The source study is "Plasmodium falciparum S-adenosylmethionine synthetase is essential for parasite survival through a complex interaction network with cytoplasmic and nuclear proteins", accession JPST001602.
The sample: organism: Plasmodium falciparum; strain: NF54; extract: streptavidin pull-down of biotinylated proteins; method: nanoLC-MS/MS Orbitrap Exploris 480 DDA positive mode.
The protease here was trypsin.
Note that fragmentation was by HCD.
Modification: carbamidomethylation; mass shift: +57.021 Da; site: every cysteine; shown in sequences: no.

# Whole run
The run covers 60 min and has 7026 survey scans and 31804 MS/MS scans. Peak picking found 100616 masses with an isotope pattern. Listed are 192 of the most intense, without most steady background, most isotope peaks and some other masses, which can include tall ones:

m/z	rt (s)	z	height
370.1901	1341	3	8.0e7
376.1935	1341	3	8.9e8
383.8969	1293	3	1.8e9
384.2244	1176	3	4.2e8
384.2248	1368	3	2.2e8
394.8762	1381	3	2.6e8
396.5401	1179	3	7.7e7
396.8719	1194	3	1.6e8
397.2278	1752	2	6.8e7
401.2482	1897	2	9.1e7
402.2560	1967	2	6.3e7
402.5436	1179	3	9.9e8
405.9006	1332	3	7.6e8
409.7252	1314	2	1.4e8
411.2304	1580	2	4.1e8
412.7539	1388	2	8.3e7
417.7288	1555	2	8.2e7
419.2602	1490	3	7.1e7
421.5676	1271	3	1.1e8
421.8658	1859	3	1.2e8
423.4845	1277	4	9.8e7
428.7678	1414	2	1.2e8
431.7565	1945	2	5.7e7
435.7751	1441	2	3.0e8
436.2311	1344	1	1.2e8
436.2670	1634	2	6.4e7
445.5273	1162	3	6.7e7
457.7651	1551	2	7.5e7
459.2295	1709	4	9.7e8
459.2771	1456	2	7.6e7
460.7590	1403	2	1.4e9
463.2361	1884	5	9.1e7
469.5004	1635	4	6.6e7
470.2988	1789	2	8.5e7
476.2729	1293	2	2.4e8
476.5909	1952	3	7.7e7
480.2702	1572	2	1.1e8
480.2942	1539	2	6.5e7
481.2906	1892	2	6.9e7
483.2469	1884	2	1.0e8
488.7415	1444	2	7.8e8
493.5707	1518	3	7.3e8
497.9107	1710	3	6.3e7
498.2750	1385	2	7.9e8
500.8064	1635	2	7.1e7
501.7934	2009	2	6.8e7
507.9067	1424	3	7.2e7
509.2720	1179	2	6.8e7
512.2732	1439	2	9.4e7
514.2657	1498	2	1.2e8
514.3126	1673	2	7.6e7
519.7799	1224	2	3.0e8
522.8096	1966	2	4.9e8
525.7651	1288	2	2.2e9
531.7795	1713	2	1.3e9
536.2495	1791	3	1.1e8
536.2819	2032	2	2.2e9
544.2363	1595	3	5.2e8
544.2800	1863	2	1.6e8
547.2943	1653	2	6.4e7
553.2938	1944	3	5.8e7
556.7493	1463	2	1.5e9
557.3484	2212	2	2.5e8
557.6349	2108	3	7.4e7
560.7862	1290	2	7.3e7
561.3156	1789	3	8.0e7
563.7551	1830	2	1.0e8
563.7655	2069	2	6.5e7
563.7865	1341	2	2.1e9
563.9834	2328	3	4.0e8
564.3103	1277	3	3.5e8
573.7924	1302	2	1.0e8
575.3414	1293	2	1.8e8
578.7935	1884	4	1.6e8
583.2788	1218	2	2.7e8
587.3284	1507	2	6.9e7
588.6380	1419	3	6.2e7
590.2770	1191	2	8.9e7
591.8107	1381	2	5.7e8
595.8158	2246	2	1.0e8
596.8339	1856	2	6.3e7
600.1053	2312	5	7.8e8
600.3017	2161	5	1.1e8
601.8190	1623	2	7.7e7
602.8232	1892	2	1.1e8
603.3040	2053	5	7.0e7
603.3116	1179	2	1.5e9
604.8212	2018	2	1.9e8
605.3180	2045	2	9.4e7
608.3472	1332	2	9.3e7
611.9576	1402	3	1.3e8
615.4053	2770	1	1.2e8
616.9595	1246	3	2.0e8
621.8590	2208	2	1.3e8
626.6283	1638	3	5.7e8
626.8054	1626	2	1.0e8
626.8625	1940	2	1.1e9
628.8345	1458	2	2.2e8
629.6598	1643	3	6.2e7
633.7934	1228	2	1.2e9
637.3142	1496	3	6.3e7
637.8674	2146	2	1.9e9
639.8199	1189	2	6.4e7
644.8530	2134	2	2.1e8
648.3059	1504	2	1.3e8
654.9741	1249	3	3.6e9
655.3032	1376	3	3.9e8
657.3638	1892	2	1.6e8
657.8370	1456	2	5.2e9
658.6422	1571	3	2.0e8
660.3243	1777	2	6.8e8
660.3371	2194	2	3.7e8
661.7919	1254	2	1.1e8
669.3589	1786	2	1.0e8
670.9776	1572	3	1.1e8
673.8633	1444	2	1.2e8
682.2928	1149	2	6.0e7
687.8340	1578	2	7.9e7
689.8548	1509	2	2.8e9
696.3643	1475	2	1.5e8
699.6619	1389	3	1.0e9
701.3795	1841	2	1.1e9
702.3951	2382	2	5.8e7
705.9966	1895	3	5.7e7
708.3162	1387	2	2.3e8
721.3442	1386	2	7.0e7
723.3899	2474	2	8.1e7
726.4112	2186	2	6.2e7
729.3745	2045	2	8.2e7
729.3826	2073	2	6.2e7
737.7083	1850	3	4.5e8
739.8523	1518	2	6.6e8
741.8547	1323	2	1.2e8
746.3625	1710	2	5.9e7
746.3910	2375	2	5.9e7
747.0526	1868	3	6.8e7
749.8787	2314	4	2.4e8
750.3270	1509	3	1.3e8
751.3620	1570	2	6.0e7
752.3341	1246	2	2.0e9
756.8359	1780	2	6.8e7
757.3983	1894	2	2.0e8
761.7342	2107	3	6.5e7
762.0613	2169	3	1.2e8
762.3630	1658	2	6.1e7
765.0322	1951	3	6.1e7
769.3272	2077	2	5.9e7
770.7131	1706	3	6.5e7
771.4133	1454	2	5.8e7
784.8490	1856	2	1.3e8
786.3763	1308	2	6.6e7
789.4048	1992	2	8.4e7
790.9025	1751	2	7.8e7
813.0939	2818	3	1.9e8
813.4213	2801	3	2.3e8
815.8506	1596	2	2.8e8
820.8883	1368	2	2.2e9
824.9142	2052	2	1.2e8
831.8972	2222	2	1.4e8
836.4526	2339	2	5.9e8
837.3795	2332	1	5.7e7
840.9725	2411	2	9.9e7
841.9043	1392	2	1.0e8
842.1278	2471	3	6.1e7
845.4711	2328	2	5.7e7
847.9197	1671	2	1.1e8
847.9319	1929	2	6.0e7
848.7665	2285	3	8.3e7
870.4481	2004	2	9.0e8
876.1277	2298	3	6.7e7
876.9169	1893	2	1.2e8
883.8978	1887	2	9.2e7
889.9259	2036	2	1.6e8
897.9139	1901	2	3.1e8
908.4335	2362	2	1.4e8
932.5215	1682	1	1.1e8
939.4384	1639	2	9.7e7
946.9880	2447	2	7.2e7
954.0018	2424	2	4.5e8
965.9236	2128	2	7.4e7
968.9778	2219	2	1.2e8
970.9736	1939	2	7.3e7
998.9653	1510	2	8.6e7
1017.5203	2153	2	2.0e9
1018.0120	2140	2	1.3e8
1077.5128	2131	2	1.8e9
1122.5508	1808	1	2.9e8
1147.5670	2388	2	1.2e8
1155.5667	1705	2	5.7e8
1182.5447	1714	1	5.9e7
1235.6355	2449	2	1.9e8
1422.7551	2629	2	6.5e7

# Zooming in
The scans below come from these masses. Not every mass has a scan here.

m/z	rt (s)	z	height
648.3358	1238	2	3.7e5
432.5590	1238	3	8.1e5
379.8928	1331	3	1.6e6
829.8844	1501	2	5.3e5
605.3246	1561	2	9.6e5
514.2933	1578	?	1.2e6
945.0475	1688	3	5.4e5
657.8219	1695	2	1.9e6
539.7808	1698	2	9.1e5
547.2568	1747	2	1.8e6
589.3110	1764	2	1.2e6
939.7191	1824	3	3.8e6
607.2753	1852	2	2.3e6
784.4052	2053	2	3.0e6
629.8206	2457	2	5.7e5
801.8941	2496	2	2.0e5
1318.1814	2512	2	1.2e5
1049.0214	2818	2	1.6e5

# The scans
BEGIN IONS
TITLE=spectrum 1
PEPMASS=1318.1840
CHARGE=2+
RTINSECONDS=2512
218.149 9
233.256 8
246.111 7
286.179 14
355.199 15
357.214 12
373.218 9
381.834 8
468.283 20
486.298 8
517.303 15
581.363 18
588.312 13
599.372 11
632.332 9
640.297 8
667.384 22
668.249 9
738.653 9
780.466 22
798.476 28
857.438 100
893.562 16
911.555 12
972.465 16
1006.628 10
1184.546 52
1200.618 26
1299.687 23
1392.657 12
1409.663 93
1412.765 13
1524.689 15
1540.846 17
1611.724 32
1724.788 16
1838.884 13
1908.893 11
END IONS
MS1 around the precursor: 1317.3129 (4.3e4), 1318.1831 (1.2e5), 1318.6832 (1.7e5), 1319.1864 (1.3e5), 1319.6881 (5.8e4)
Fragment assignments: 218.149 (y2) | 286.179 (b3) | 468.283 (b5-H2O) | 486.298 (b5) | 517.303 (y5) | 581.363 (b6-H2O) | 599.372 (b6) | 632.332 (y6) | 640.297 (internal PQDAEV) | 780.466 (b8-H2O) | 798.476 (b8) | 857.438 (y8) | 893.562 (b9-H2O) | 911.555 (b9) | 972.465 (y9) | 1006.628 (b10-H2O) | 1184.546 (y11) | 1409.663 (y13) | 1524.689 (y14) | 1611.724 (y15) | 1724.788 (y16) | 1908.893 (y18)
Peptide matches:
- TALLSIQALLSDPQPDDPQDAEVAK | firm

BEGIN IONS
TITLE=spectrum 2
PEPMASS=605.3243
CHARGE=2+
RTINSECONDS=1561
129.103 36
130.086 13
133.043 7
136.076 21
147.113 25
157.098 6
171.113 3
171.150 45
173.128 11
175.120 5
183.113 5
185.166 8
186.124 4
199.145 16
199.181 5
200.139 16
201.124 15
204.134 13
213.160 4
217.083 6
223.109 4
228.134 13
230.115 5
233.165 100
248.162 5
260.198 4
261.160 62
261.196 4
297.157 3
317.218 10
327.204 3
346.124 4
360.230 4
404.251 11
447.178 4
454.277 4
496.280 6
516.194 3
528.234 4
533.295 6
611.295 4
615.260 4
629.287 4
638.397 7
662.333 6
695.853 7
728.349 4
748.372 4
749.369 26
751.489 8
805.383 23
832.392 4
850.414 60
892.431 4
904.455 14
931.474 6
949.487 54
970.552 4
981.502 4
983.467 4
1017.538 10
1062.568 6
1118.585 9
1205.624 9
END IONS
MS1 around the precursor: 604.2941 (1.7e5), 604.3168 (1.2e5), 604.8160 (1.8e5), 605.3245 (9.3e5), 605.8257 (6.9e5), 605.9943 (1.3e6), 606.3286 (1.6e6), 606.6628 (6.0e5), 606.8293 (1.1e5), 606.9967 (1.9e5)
Fragment assignments: 129.103 (y1-H2O) | 130.086 (y1-NH3) | 147.113 (y1) | 171.113 (internal IG) | 173.128 (internal VT-CO) | 183.113 (internal VT-H2O) | 185.166 (internal LV-CO) | 186.124 (y2-H2O) | 201.124 (internal VT) | 204.134 (y2) | 213.160 (internal LV) | 217.083 (internal SE) | 233.165 (a2) | 261.160 (b2) | 317.218 (y3) | 346.124 (internal SEE) | 360.230 (b3) | 404.251 (y4) | 533.295 (y5) | 662.333 (y6) | 749.369 (y7) | 850.414 (y8) | 931.474 (y9-H2O) | 949.487 (y9) | 1062.568 (y10)
Peptide matches:
- FLVTSEESIGK | firm

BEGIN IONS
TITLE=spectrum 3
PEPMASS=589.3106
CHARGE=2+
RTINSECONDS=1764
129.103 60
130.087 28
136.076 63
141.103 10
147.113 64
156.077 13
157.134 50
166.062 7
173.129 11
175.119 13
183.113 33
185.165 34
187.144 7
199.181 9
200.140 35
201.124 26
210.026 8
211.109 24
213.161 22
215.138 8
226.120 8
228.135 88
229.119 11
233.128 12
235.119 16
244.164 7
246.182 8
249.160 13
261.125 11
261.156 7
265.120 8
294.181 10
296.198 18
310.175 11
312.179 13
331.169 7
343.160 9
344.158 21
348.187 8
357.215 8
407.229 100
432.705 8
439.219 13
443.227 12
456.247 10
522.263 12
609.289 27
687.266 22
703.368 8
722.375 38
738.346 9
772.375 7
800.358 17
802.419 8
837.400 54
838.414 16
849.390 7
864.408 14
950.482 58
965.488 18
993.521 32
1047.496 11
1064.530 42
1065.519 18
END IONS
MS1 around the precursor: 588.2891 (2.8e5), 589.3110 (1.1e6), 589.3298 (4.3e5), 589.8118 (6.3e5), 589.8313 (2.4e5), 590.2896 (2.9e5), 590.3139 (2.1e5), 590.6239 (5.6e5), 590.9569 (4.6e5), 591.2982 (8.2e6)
Fragment assignments: 129.103 (y1-H2O) | 130.087 (y1-NH3) | 136.076 (imm Y) | 147.113 (y1) | 173.129 (internal IS-CO) | 183.113 (internal IS-H2O) | 200.140 (a2) | 201.124 (internal IS) | 211.109 (b2-NH3) | 228.135 (b2) | 229.119 (internal LD) | 233.128 (internal PY-CO) | 261.125 (internal PY) | 310.175 (y2) | 343.160 (internal NLD) | 407.229 (y3) | 439.219 (b4-NH3) | 456.247 (b4) | 609.289 (y5) | 722.375 (y6) | 837.400 (y7) | 950.482 (y8) | 1047.496 (y9-NH3) | 1064.530 (y9)
Peptide matches:
- INLDISDPYK | firm

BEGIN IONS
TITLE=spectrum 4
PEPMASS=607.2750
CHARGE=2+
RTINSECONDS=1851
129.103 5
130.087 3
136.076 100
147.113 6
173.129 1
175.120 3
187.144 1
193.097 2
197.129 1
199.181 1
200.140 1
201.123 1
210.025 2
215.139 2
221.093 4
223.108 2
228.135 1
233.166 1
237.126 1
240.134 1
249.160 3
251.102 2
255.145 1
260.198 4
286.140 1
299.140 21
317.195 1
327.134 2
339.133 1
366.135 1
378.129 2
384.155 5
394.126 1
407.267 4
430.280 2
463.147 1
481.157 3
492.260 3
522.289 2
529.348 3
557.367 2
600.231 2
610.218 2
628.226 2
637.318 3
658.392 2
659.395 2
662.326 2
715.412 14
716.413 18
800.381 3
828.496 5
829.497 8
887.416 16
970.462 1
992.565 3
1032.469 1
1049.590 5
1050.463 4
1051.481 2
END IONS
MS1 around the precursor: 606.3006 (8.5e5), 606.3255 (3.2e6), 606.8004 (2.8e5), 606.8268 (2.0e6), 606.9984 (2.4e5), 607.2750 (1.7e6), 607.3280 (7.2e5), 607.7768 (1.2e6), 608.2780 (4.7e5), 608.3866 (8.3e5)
Fragment assignments: 129.103 (y1-H2O) | 130.087 (y1-NH3) | 136.076 (imm Y) | 147.113 (y1) | 223.108 (internal YS-CO) | 251.102 (internal YS) | 260.198 (y2) | 299.140 (a2) | 327.134 (b2) | 378.129 (internal DDF) | 394.126 (internal YDD) | 407.267 (y3) | 481.157 (internal SYDD) | 522.289 (y4) | 637.318 (y5) | 800.381 (y6) | 887.416 (y7) | 1032.469 (y8-H2O) | 1050.463 (y8)
Peptide matches:
- YYSYDDFLK | firm
Further peaks fit a co-eluting peptide: YGYLGEVIAAR, charge 2, m/z 606.33; its peaks: 175.120 (y1) | 221.093 (b2) | 317.195 (y3) | 384.155 (b3) | 430.280 (y4) | 529.348 (y5) | 658.392 (y6) | 715.412 (y7) | 828.496 (y8)

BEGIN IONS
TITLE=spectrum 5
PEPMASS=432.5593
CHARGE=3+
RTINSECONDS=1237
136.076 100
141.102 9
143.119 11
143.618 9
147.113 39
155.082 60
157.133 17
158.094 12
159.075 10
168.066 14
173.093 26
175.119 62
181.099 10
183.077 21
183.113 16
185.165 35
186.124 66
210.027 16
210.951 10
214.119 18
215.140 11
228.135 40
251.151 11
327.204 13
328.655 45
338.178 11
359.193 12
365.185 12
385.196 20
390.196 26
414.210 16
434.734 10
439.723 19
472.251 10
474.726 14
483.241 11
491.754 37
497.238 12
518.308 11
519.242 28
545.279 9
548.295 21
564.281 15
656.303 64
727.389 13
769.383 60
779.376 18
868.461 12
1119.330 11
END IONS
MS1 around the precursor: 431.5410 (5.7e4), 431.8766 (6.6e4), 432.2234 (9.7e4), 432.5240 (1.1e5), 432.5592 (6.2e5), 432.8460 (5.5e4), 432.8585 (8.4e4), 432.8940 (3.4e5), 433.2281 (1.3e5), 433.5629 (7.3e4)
Fragment assignments: 147.113 (y1) | 173.093 (a2) | 183.077 (b2-H2O) | 327.204 (internal LNV) | 328.655 (y5^2) | 385.196 (y6^2) | 390.196 (y3) | 434.734 (y7^2) | 483.241 (y8-NH3^2) | 491.754 (y8^2) | 519.242 (y4) | 548.295 (y9^2) | 656.303 (y5) | 769.383 (y6) | 868.461 (y7)
Peptide matches:
- EALNVLHENEK | firm

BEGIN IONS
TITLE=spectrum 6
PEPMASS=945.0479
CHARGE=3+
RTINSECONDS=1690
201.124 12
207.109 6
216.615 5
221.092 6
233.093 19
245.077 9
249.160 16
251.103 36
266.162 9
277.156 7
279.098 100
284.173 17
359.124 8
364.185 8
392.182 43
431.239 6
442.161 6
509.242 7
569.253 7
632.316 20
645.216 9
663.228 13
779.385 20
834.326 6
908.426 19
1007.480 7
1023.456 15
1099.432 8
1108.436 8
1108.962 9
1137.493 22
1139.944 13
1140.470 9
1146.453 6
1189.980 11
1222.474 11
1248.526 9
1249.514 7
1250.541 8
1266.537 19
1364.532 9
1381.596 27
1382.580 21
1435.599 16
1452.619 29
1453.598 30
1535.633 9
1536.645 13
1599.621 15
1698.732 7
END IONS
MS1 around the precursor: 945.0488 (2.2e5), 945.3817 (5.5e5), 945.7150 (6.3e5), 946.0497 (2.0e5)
Fragment assignments: 221.092 (internal YG) | 245.077 (internal DE) | 249.160 (internal LY-CO) | 251.103 (a2) | 266.162 (y2-H2O) | 277.156 (internal LY) | 279.098 (b2) | 284.173 (y2) | 364.185 (a3) | 392.182 (b3) | 431.239 (y3) | 569.253 (y9^2) | 632.316 (y5) | 779.385 (y6) | 908.426 (y7) | 1023.456 (y8) | 1137.493 (y9) | 1139.944 (y19^2) | 1248.526 (y10-H2O) | 1249.514 (y10-NH3) | 1266.537 (y10) | 1364.532 (y11-NH3) | 1452.619 (y12) | 1535.633 (y13-CH4SO) | 1536.645 (y13-CH4SO iso1) | 1599.621 (y13)
Peptide matches:
- YDLYGTDENYM[Oxidation]ADENDEFSNFHK | firm

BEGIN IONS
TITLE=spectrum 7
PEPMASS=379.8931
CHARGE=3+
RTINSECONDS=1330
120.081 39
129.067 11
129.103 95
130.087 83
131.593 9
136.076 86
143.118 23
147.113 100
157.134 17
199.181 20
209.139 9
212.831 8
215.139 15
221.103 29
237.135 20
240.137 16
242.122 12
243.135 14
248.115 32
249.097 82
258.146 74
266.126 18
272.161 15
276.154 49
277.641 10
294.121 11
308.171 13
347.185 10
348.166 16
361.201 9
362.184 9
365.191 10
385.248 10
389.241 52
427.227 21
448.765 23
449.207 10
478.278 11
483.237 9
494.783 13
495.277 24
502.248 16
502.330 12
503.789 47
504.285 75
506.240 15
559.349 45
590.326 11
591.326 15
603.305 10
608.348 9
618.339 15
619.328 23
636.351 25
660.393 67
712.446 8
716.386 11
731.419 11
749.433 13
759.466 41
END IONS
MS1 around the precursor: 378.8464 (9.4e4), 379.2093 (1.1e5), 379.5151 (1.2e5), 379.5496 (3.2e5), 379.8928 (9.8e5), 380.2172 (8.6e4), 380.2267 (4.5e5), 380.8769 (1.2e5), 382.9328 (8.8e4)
Fragment assignments: 129.103 (y1-H2O) | 130.087 (y1-NH3) | 147.113 (y1) | 209.139 (internal HV-CO) | 215.139 (internal LE-CO) | 237.135 (internal HV) | 243.135 (internal LE) | 258.146 (y2-H2O) | 266.126 (internal QH) | 272.161 (internal TGL) | 276.154 (y2) | 361.201 (b3-H2O) | 362.184 (b3-NH3) | 365.191 (internal QHV) | 385.248 (internal TGLL) | 389.241 (y3) | 448.765 (y8^2) | 478.278 (b4) | 502.330 (y4) | 503.789 (y9-H2O^2) | 504.285 (y9-NH3^2) | 559.349 (y5) | 618.339 (b6-H2O) | 619.328 (b6-NH3) | 636.351 (b6) | 660.393 (y6) | 731.419 (b7-H2O) | 749.433 (b7) | 759.466 (y7)
Peptide matches:
- IQHVTGLLEK | firm

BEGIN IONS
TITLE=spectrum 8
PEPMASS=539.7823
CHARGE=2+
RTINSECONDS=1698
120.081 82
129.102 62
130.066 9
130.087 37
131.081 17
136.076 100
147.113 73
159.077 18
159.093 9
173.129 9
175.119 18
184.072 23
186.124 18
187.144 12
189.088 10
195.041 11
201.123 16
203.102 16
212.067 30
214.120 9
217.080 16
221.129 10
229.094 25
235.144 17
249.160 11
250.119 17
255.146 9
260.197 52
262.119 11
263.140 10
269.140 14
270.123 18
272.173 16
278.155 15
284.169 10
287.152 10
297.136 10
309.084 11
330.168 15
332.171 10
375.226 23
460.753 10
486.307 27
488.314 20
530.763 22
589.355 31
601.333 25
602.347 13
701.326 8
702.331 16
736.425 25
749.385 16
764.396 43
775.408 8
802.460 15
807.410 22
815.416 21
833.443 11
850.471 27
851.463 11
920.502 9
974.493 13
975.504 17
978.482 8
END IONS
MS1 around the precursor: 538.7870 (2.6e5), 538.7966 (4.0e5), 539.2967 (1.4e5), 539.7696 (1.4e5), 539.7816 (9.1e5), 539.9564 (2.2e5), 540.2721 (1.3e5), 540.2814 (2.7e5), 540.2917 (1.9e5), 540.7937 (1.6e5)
Fragment assignments: 120.081 (imm F) | 129.102 (y1-H2O) | 130.087 (y1-NH3) | 147.113 (y1) | 212.067 (b2-NH3) | 229.094 (b2) | 260.197 (y2) | 330.168 (internal TLD) | 375.226 (y3) | 488.314 (y4) | 589.355 (y5) | 736.425 (y6) | 833.443 (y7-NH3) | 850.471 (y7)
Peptide matches:
- NNNFTLDLK | firm

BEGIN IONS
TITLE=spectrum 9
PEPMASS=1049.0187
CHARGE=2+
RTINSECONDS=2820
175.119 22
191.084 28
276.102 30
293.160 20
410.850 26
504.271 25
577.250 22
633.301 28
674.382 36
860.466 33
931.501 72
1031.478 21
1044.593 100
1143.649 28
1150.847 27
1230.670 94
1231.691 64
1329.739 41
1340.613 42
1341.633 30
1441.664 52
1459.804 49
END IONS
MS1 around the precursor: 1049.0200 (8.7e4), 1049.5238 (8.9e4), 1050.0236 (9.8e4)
Fragment assignments: 175.119 (y1) | 191.084 (a2) | 276.102 (b3) | 504.271 (y4) | 674.382 (y6) | 860.466 (y7) | 931.501 (y8) | 1044.593 (y9) | 1143.649 (y10) | 1230.670 (y11) | 1329.739 (y12)
Peptide matches:
- SMGFSEEVSVIAWGLSLER | firm

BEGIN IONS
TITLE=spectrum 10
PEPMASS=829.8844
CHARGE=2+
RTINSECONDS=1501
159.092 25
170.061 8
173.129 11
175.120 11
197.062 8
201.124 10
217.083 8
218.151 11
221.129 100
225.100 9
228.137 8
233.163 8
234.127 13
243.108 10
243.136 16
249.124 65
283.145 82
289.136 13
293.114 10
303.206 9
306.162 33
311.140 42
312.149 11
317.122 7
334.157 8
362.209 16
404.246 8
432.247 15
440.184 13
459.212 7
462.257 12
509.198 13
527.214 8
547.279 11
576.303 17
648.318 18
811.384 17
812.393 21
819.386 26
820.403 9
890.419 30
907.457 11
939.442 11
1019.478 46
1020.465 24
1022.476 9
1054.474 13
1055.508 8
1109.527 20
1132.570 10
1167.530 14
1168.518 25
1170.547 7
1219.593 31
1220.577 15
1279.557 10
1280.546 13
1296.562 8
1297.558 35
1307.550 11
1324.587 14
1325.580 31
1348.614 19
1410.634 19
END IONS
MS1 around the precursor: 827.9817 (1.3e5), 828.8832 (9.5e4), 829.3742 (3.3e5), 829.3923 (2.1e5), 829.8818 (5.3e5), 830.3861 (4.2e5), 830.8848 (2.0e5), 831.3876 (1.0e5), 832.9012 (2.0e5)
Fragment assignments: 283.145 (a2) | 311.140 (b2) | 440.184 (b3) | 459.212 (internal ESIE) | 462.257 (y4) | 509.198 (b4-H2O) | 527.214 (b4) | 576.303 (y5) | 819.386 (y7) | 890.419 (y8) | 1019.478 (y9) | 1132.570 (y10) | 1219.593 (y11) | 1348.614 (y12)
Peptide matches:
- FYESIEANENDLSK | firm
Further peaks fit a co-eluting peptide: TFLENNQYTDEGVK, charge 2, m/z 829.39; its peaks: 249.124 (b2) | 362.209 (b3) | 432.247 (y4) | 648.318 (y6) | 811.384 (y7) | 939.442 (y8) | 1167.530 (y10)

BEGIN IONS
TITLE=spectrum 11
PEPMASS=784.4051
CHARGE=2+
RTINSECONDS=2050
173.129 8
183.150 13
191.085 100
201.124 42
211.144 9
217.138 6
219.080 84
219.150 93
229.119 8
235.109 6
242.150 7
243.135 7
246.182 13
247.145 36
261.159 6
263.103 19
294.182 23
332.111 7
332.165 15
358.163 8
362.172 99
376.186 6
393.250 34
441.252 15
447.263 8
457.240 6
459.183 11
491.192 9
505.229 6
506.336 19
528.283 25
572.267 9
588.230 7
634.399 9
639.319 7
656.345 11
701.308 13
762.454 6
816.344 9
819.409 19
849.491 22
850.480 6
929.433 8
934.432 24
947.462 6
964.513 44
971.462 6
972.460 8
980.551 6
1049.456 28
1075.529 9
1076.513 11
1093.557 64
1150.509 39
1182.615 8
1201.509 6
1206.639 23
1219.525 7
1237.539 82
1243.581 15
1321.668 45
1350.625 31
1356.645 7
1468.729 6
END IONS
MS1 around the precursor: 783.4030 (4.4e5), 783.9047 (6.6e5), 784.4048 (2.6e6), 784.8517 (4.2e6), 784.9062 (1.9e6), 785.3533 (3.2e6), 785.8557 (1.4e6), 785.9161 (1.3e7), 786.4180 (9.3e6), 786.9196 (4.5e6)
Fragment assignments: 201.124 (internal DI-CO) | 219.150 (a2) | 229.119 (internal DI) | 235.109 (internal FD-CO) | 242.150 (internal QI) | 243.135 (internal IE) | 246.182 (y2) | 247.145 (b2) | 261.159 (internal IF) | 263.103 (internal FD) | 332.111 (internal EDS) | 358.163 (internal DIE) | 362.172 (b3) | 376.186 (internal FDI) | 393.250 (y3) | 457.240 (internal SQQI) | 459.183 (internal DSQQ) | 505.229 (internal FDIE) | 506.336 (y4) | 634.399 (y5) | 701.308 (b6-H2O) | 762.454 (y6) | 849.491 (y7) | 964.513 (y8) | 1093.557 (y9) | 1206.639 (y10) | 1321.668 (y11) | 1468.729 (y12)
Peptide matches:
- VFDIEDSQQIFVK | firm
Further peaks fit a co-eluting peptide: SMLSTDDYQSFFK, charge 2, m/z 784.85; its peaks: 219.080 (b2) | 294.182 (y2) | 332.165 (b3) | 441.252 (y3) | 528.283 (y4) | 656.345 (y5) | 819.409 (y6) | 934.432 (y7) | 1049.456 (y8) | 1150.509 (y9) | 1237.539 (y10) | 1350.625 (y11)

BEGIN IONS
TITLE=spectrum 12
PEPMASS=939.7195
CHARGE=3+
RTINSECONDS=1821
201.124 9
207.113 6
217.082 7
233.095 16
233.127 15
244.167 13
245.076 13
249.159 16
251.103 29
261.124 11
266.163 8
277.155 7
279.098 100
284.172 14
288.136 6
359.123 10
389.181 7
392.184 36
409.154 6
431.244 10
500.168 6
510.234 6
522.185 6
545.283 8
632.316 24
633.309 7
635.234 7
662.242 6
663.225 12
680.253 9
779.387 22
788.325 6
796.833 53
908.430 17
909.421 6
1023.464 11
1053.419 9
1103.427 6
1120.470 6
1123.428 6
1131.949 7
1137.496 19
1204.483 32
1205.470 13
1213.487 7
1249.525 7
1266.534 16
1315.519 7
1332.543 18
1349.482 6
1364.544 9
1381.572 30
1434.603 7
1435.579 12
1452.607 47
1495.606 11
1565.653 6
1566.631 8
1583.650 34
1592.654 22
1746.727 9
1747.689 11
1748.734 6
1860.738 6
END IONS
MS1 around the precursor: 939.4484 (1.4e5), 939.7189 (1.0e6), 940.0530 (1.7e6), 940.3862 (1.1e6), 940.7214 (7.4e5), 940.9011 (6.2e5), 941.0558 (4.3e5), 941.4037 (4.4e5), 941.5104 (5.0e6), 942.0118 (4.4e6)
Against scan 6, the neutral mass is about 15.99 Da lighter. The peaks in common include that scan's y3, y5, y6, y7, y8, y9, y10 and y12. Moved by the same mass, divided by the ion's charge: that scan's y13 to 1583.650, y19^2 to 1131.949.
Fragment assignments: 217.082 (internal TD) | 245.076 (internal DE) | 249.159 (internal LY-CO) | 251.103 (a2) | 266.163 (y2-H2O) | 277.155 (internal LY) | 279.098 (b2) | 284.172 (y2) | 359.123 (internal DEN) | 392.184 (b3) | 409.154 (internal NYM) | 431.244 (y3) | 522.185 (internal DENY) | 545.283 (y4) | 632.316 (y5) | 779.387 (y6) | 908.430 (y7) | 1023.464 (y8) | 1053.419 (b9-H2O) | 1103.427 (y18^2) | 1120.470 (y9-NH3) | 1123.428 (y19-NH3^2) | 1131.949 (y19^2) | 1137.496 (y9) | 1204.483 (y20-H2O^2) | 1213.487 (y20^2) | 1249.525 (y10-NH3) | 1266.534 (y10) | 1364.544 (y11-NH3) | 1381.572 (y11) | 1434.603 (y12-H2O) | 1435.579 (y12-NH3) | 1452.607 (y12) | 1565.653 (y13-H2O) | 1566.631 (y13-NH3) | 1583.650 (y13) | 1746.727 (y14) | 1860.738 (y15)
Peptide matches:
- YDLYGTDENYMADENDEFSNFHK | firm

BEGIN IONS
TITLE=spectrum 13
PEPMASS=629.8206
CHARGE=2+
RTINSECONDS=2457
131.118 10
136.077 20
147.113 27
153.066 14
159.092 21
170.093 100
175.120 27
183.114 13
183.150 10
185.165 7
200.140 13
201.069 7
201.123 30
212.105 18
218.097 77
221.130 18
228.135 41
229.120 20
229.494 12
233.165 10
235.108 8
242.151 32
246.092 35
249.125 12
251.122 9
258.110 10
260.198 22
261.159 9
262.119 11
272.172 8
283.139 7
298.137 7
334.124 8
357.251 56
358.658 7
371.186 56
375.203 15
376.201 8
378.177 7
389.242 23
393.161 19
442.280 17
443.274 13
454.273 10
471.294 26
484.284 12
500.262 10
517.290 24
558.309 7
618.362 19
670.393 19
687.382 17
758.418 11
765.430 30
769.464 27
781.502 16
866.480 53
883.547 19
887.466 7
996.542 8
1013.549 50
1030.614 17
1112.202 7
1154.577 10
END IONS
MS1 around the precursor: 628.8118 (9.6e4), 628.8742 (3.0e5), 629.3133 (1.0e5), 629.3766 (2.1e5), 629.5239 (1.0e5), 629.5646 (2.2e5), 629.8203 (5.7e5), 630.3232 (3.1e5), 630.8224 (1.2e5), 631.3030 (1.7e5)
Fragment assignments: 147.113 (y1) | 218.097 (a2) | 246.092 (b2) | 260.198 (y2) | 357.251 (y3) | 393.161 (b3) | 454.273 (y4-NH3) | 471.294 (y4) | 618.362 (y5) | 765.430 (y6) | 866.480 (y7) | 1013.549 (y8)
Peptide matches:
- NMFTFFNPIK | firm

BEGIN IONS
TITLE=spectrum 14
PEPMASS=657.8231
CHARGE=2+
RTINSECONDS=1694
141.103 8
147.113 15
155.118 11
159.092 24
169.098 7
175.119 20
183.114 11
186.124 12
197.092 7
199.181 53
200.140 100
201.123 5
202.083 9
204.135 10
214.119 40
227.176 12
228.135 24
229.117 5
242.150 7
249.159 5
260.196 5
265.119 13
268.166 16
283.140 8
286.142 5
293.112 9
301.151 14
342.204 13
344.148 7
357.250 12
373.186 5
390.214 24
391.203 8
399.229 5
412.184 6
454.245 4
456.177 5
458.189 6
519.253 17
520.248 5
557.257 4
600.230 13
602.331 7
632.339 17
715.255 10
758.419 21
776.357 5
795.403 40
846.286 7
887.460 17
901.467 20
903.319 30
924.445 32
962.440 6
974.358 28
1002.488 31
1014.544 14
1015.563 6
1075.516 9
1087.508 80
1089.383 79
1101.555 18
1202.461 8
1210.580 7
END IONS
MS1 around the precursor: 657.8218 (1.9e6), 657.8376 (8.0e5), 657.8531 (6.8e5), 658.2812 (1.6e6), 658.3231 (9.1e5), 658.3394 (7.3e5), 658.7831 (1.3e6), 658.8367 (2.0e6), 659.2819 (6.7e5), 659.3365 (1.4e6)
Fragment assignments: 175.119 (y1) | 200.140 (a2) | 228.135 (b2) | 373.186 (b3-H2O) | 391.203 (b3) | 456.177 (internal YEY) | 519.253 (y4) | 632.339 (y5) | 795.403 (y6) | 924.445 (y7) | 1087.508 (y8)
Peptide matches:
- NIYEYITNER | firm
Further peaks fit a co-eluting peptide: VNVDEVGGEALGR, charge 2, m/z 657.84; its peaks: 214.119 (b2) | 557.257 (b5) | 602.331 (y6) | 758.419 (y8) | 887.460 (y9) | 1002.488 (y10) | 1101.555 (y11)

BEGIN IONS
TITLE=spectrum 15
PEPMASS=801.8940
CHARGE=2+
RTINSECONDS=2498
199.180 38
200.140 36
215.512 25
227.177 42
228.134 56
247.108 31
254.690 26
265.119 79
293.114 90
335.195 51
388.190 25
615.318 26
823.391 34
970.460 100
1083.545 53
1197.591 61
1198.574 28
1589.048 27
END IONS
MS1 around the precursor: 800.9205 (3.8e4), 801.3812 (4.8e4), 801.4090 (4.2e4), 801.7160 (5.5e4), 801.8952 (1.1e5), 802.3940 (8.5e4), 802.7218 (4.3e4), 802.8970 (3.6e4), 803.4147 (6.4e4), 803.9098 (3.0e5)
Fragment assignments: 200.140 (internal IN-CO) | 228.134 (internal IN) | 265.119 (a2) | 293.114 (b2) | 335.195 (y3) | 388.190 (b3-H2O) | 615.318 (b5-H2O) | 823.391 (y7) | 970.460 (y8) | 1083.545 (y9) | 1197.591 (y10)
Peptide matches:
- EYINIFEDMITSK | firm

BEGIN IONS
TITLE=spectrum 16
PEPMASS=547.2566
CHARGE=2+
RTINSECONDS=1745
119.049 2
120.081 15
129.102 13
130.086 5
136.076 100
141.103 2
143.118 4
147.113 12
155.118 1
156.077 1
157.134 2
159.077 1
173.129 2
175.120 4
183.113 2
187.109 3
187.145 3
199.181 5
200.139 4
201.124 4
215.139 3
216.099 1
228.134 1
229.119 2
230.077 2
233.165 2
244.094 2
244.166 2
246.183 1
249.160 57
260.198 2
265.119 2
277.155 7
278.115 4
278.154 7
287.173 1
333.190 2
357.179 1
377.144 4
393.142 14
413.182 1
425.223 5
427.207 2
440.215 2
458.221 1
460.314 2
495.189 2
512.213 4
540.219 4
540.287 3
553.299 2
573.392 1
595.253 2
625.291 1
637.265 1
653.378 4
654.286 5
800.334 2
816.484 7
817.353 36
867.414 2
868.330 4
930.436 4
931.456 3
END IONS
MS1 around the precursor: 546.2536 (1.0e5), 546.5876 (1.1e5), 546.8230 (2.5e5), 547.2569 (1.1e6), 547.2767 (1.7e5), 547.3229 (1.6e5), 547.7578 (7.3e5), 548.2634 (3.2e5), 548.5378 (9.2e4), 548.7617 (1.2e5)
Fragment assignments: 120.081 (imm F) | 129.102 (y1-H2O) | 130.086 (y1-NH3) | 136.076 (imm Y) | 147.113 (y1) | 230.077 (internal ND) | 249.160 (a2) | 277.155 (b2) | 278.115 (internal YN) | 278.154 (y2) | 377.144 (internal NDF) | 393.142 (internal YND) | 425.223 (y3) | 440.215 (b3) | 637.265 (y5-NH3) | 654.286 (y5) | 800.334 (y6-NH3) | 817.353 (y6) | 930.436 (y7)
Peptide matches:
- YIYNDFMK | firm

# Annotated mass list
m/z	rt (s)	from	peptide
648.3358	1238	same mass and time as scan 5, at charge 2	EALNVLHENEK
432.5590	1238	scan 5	EALNVLHENEK
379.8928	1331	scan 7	IQHVTGLLEK
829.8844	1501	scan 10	FYESIEANENDLSK
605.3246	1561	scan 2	FLVTSEESIGK
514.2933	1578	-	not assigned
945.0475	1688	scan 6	YDLYGTDENYM[Oxidation]ADENDEFSNFHK
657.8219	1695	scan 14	NIYEYITNER
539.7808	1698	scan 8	NNNFTLDLK
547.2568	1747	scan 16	YIYNDFMK
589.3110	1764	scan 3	INLDISDPYK
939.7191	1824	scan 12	YDLYGTDENYMADENDEFSNFHK
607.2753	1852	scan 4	YYSYDDFLK
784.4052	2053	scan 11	VFDIEDSQQIFVK
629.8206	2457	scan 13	NMFTFFNPIK
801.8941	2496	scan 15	EYINIFEDMITSK
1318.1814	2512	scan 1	TALLSIQALLSDPQPDDPQDAEVAK
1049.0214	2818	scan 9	SMGFSEEVSVIAWGLSLER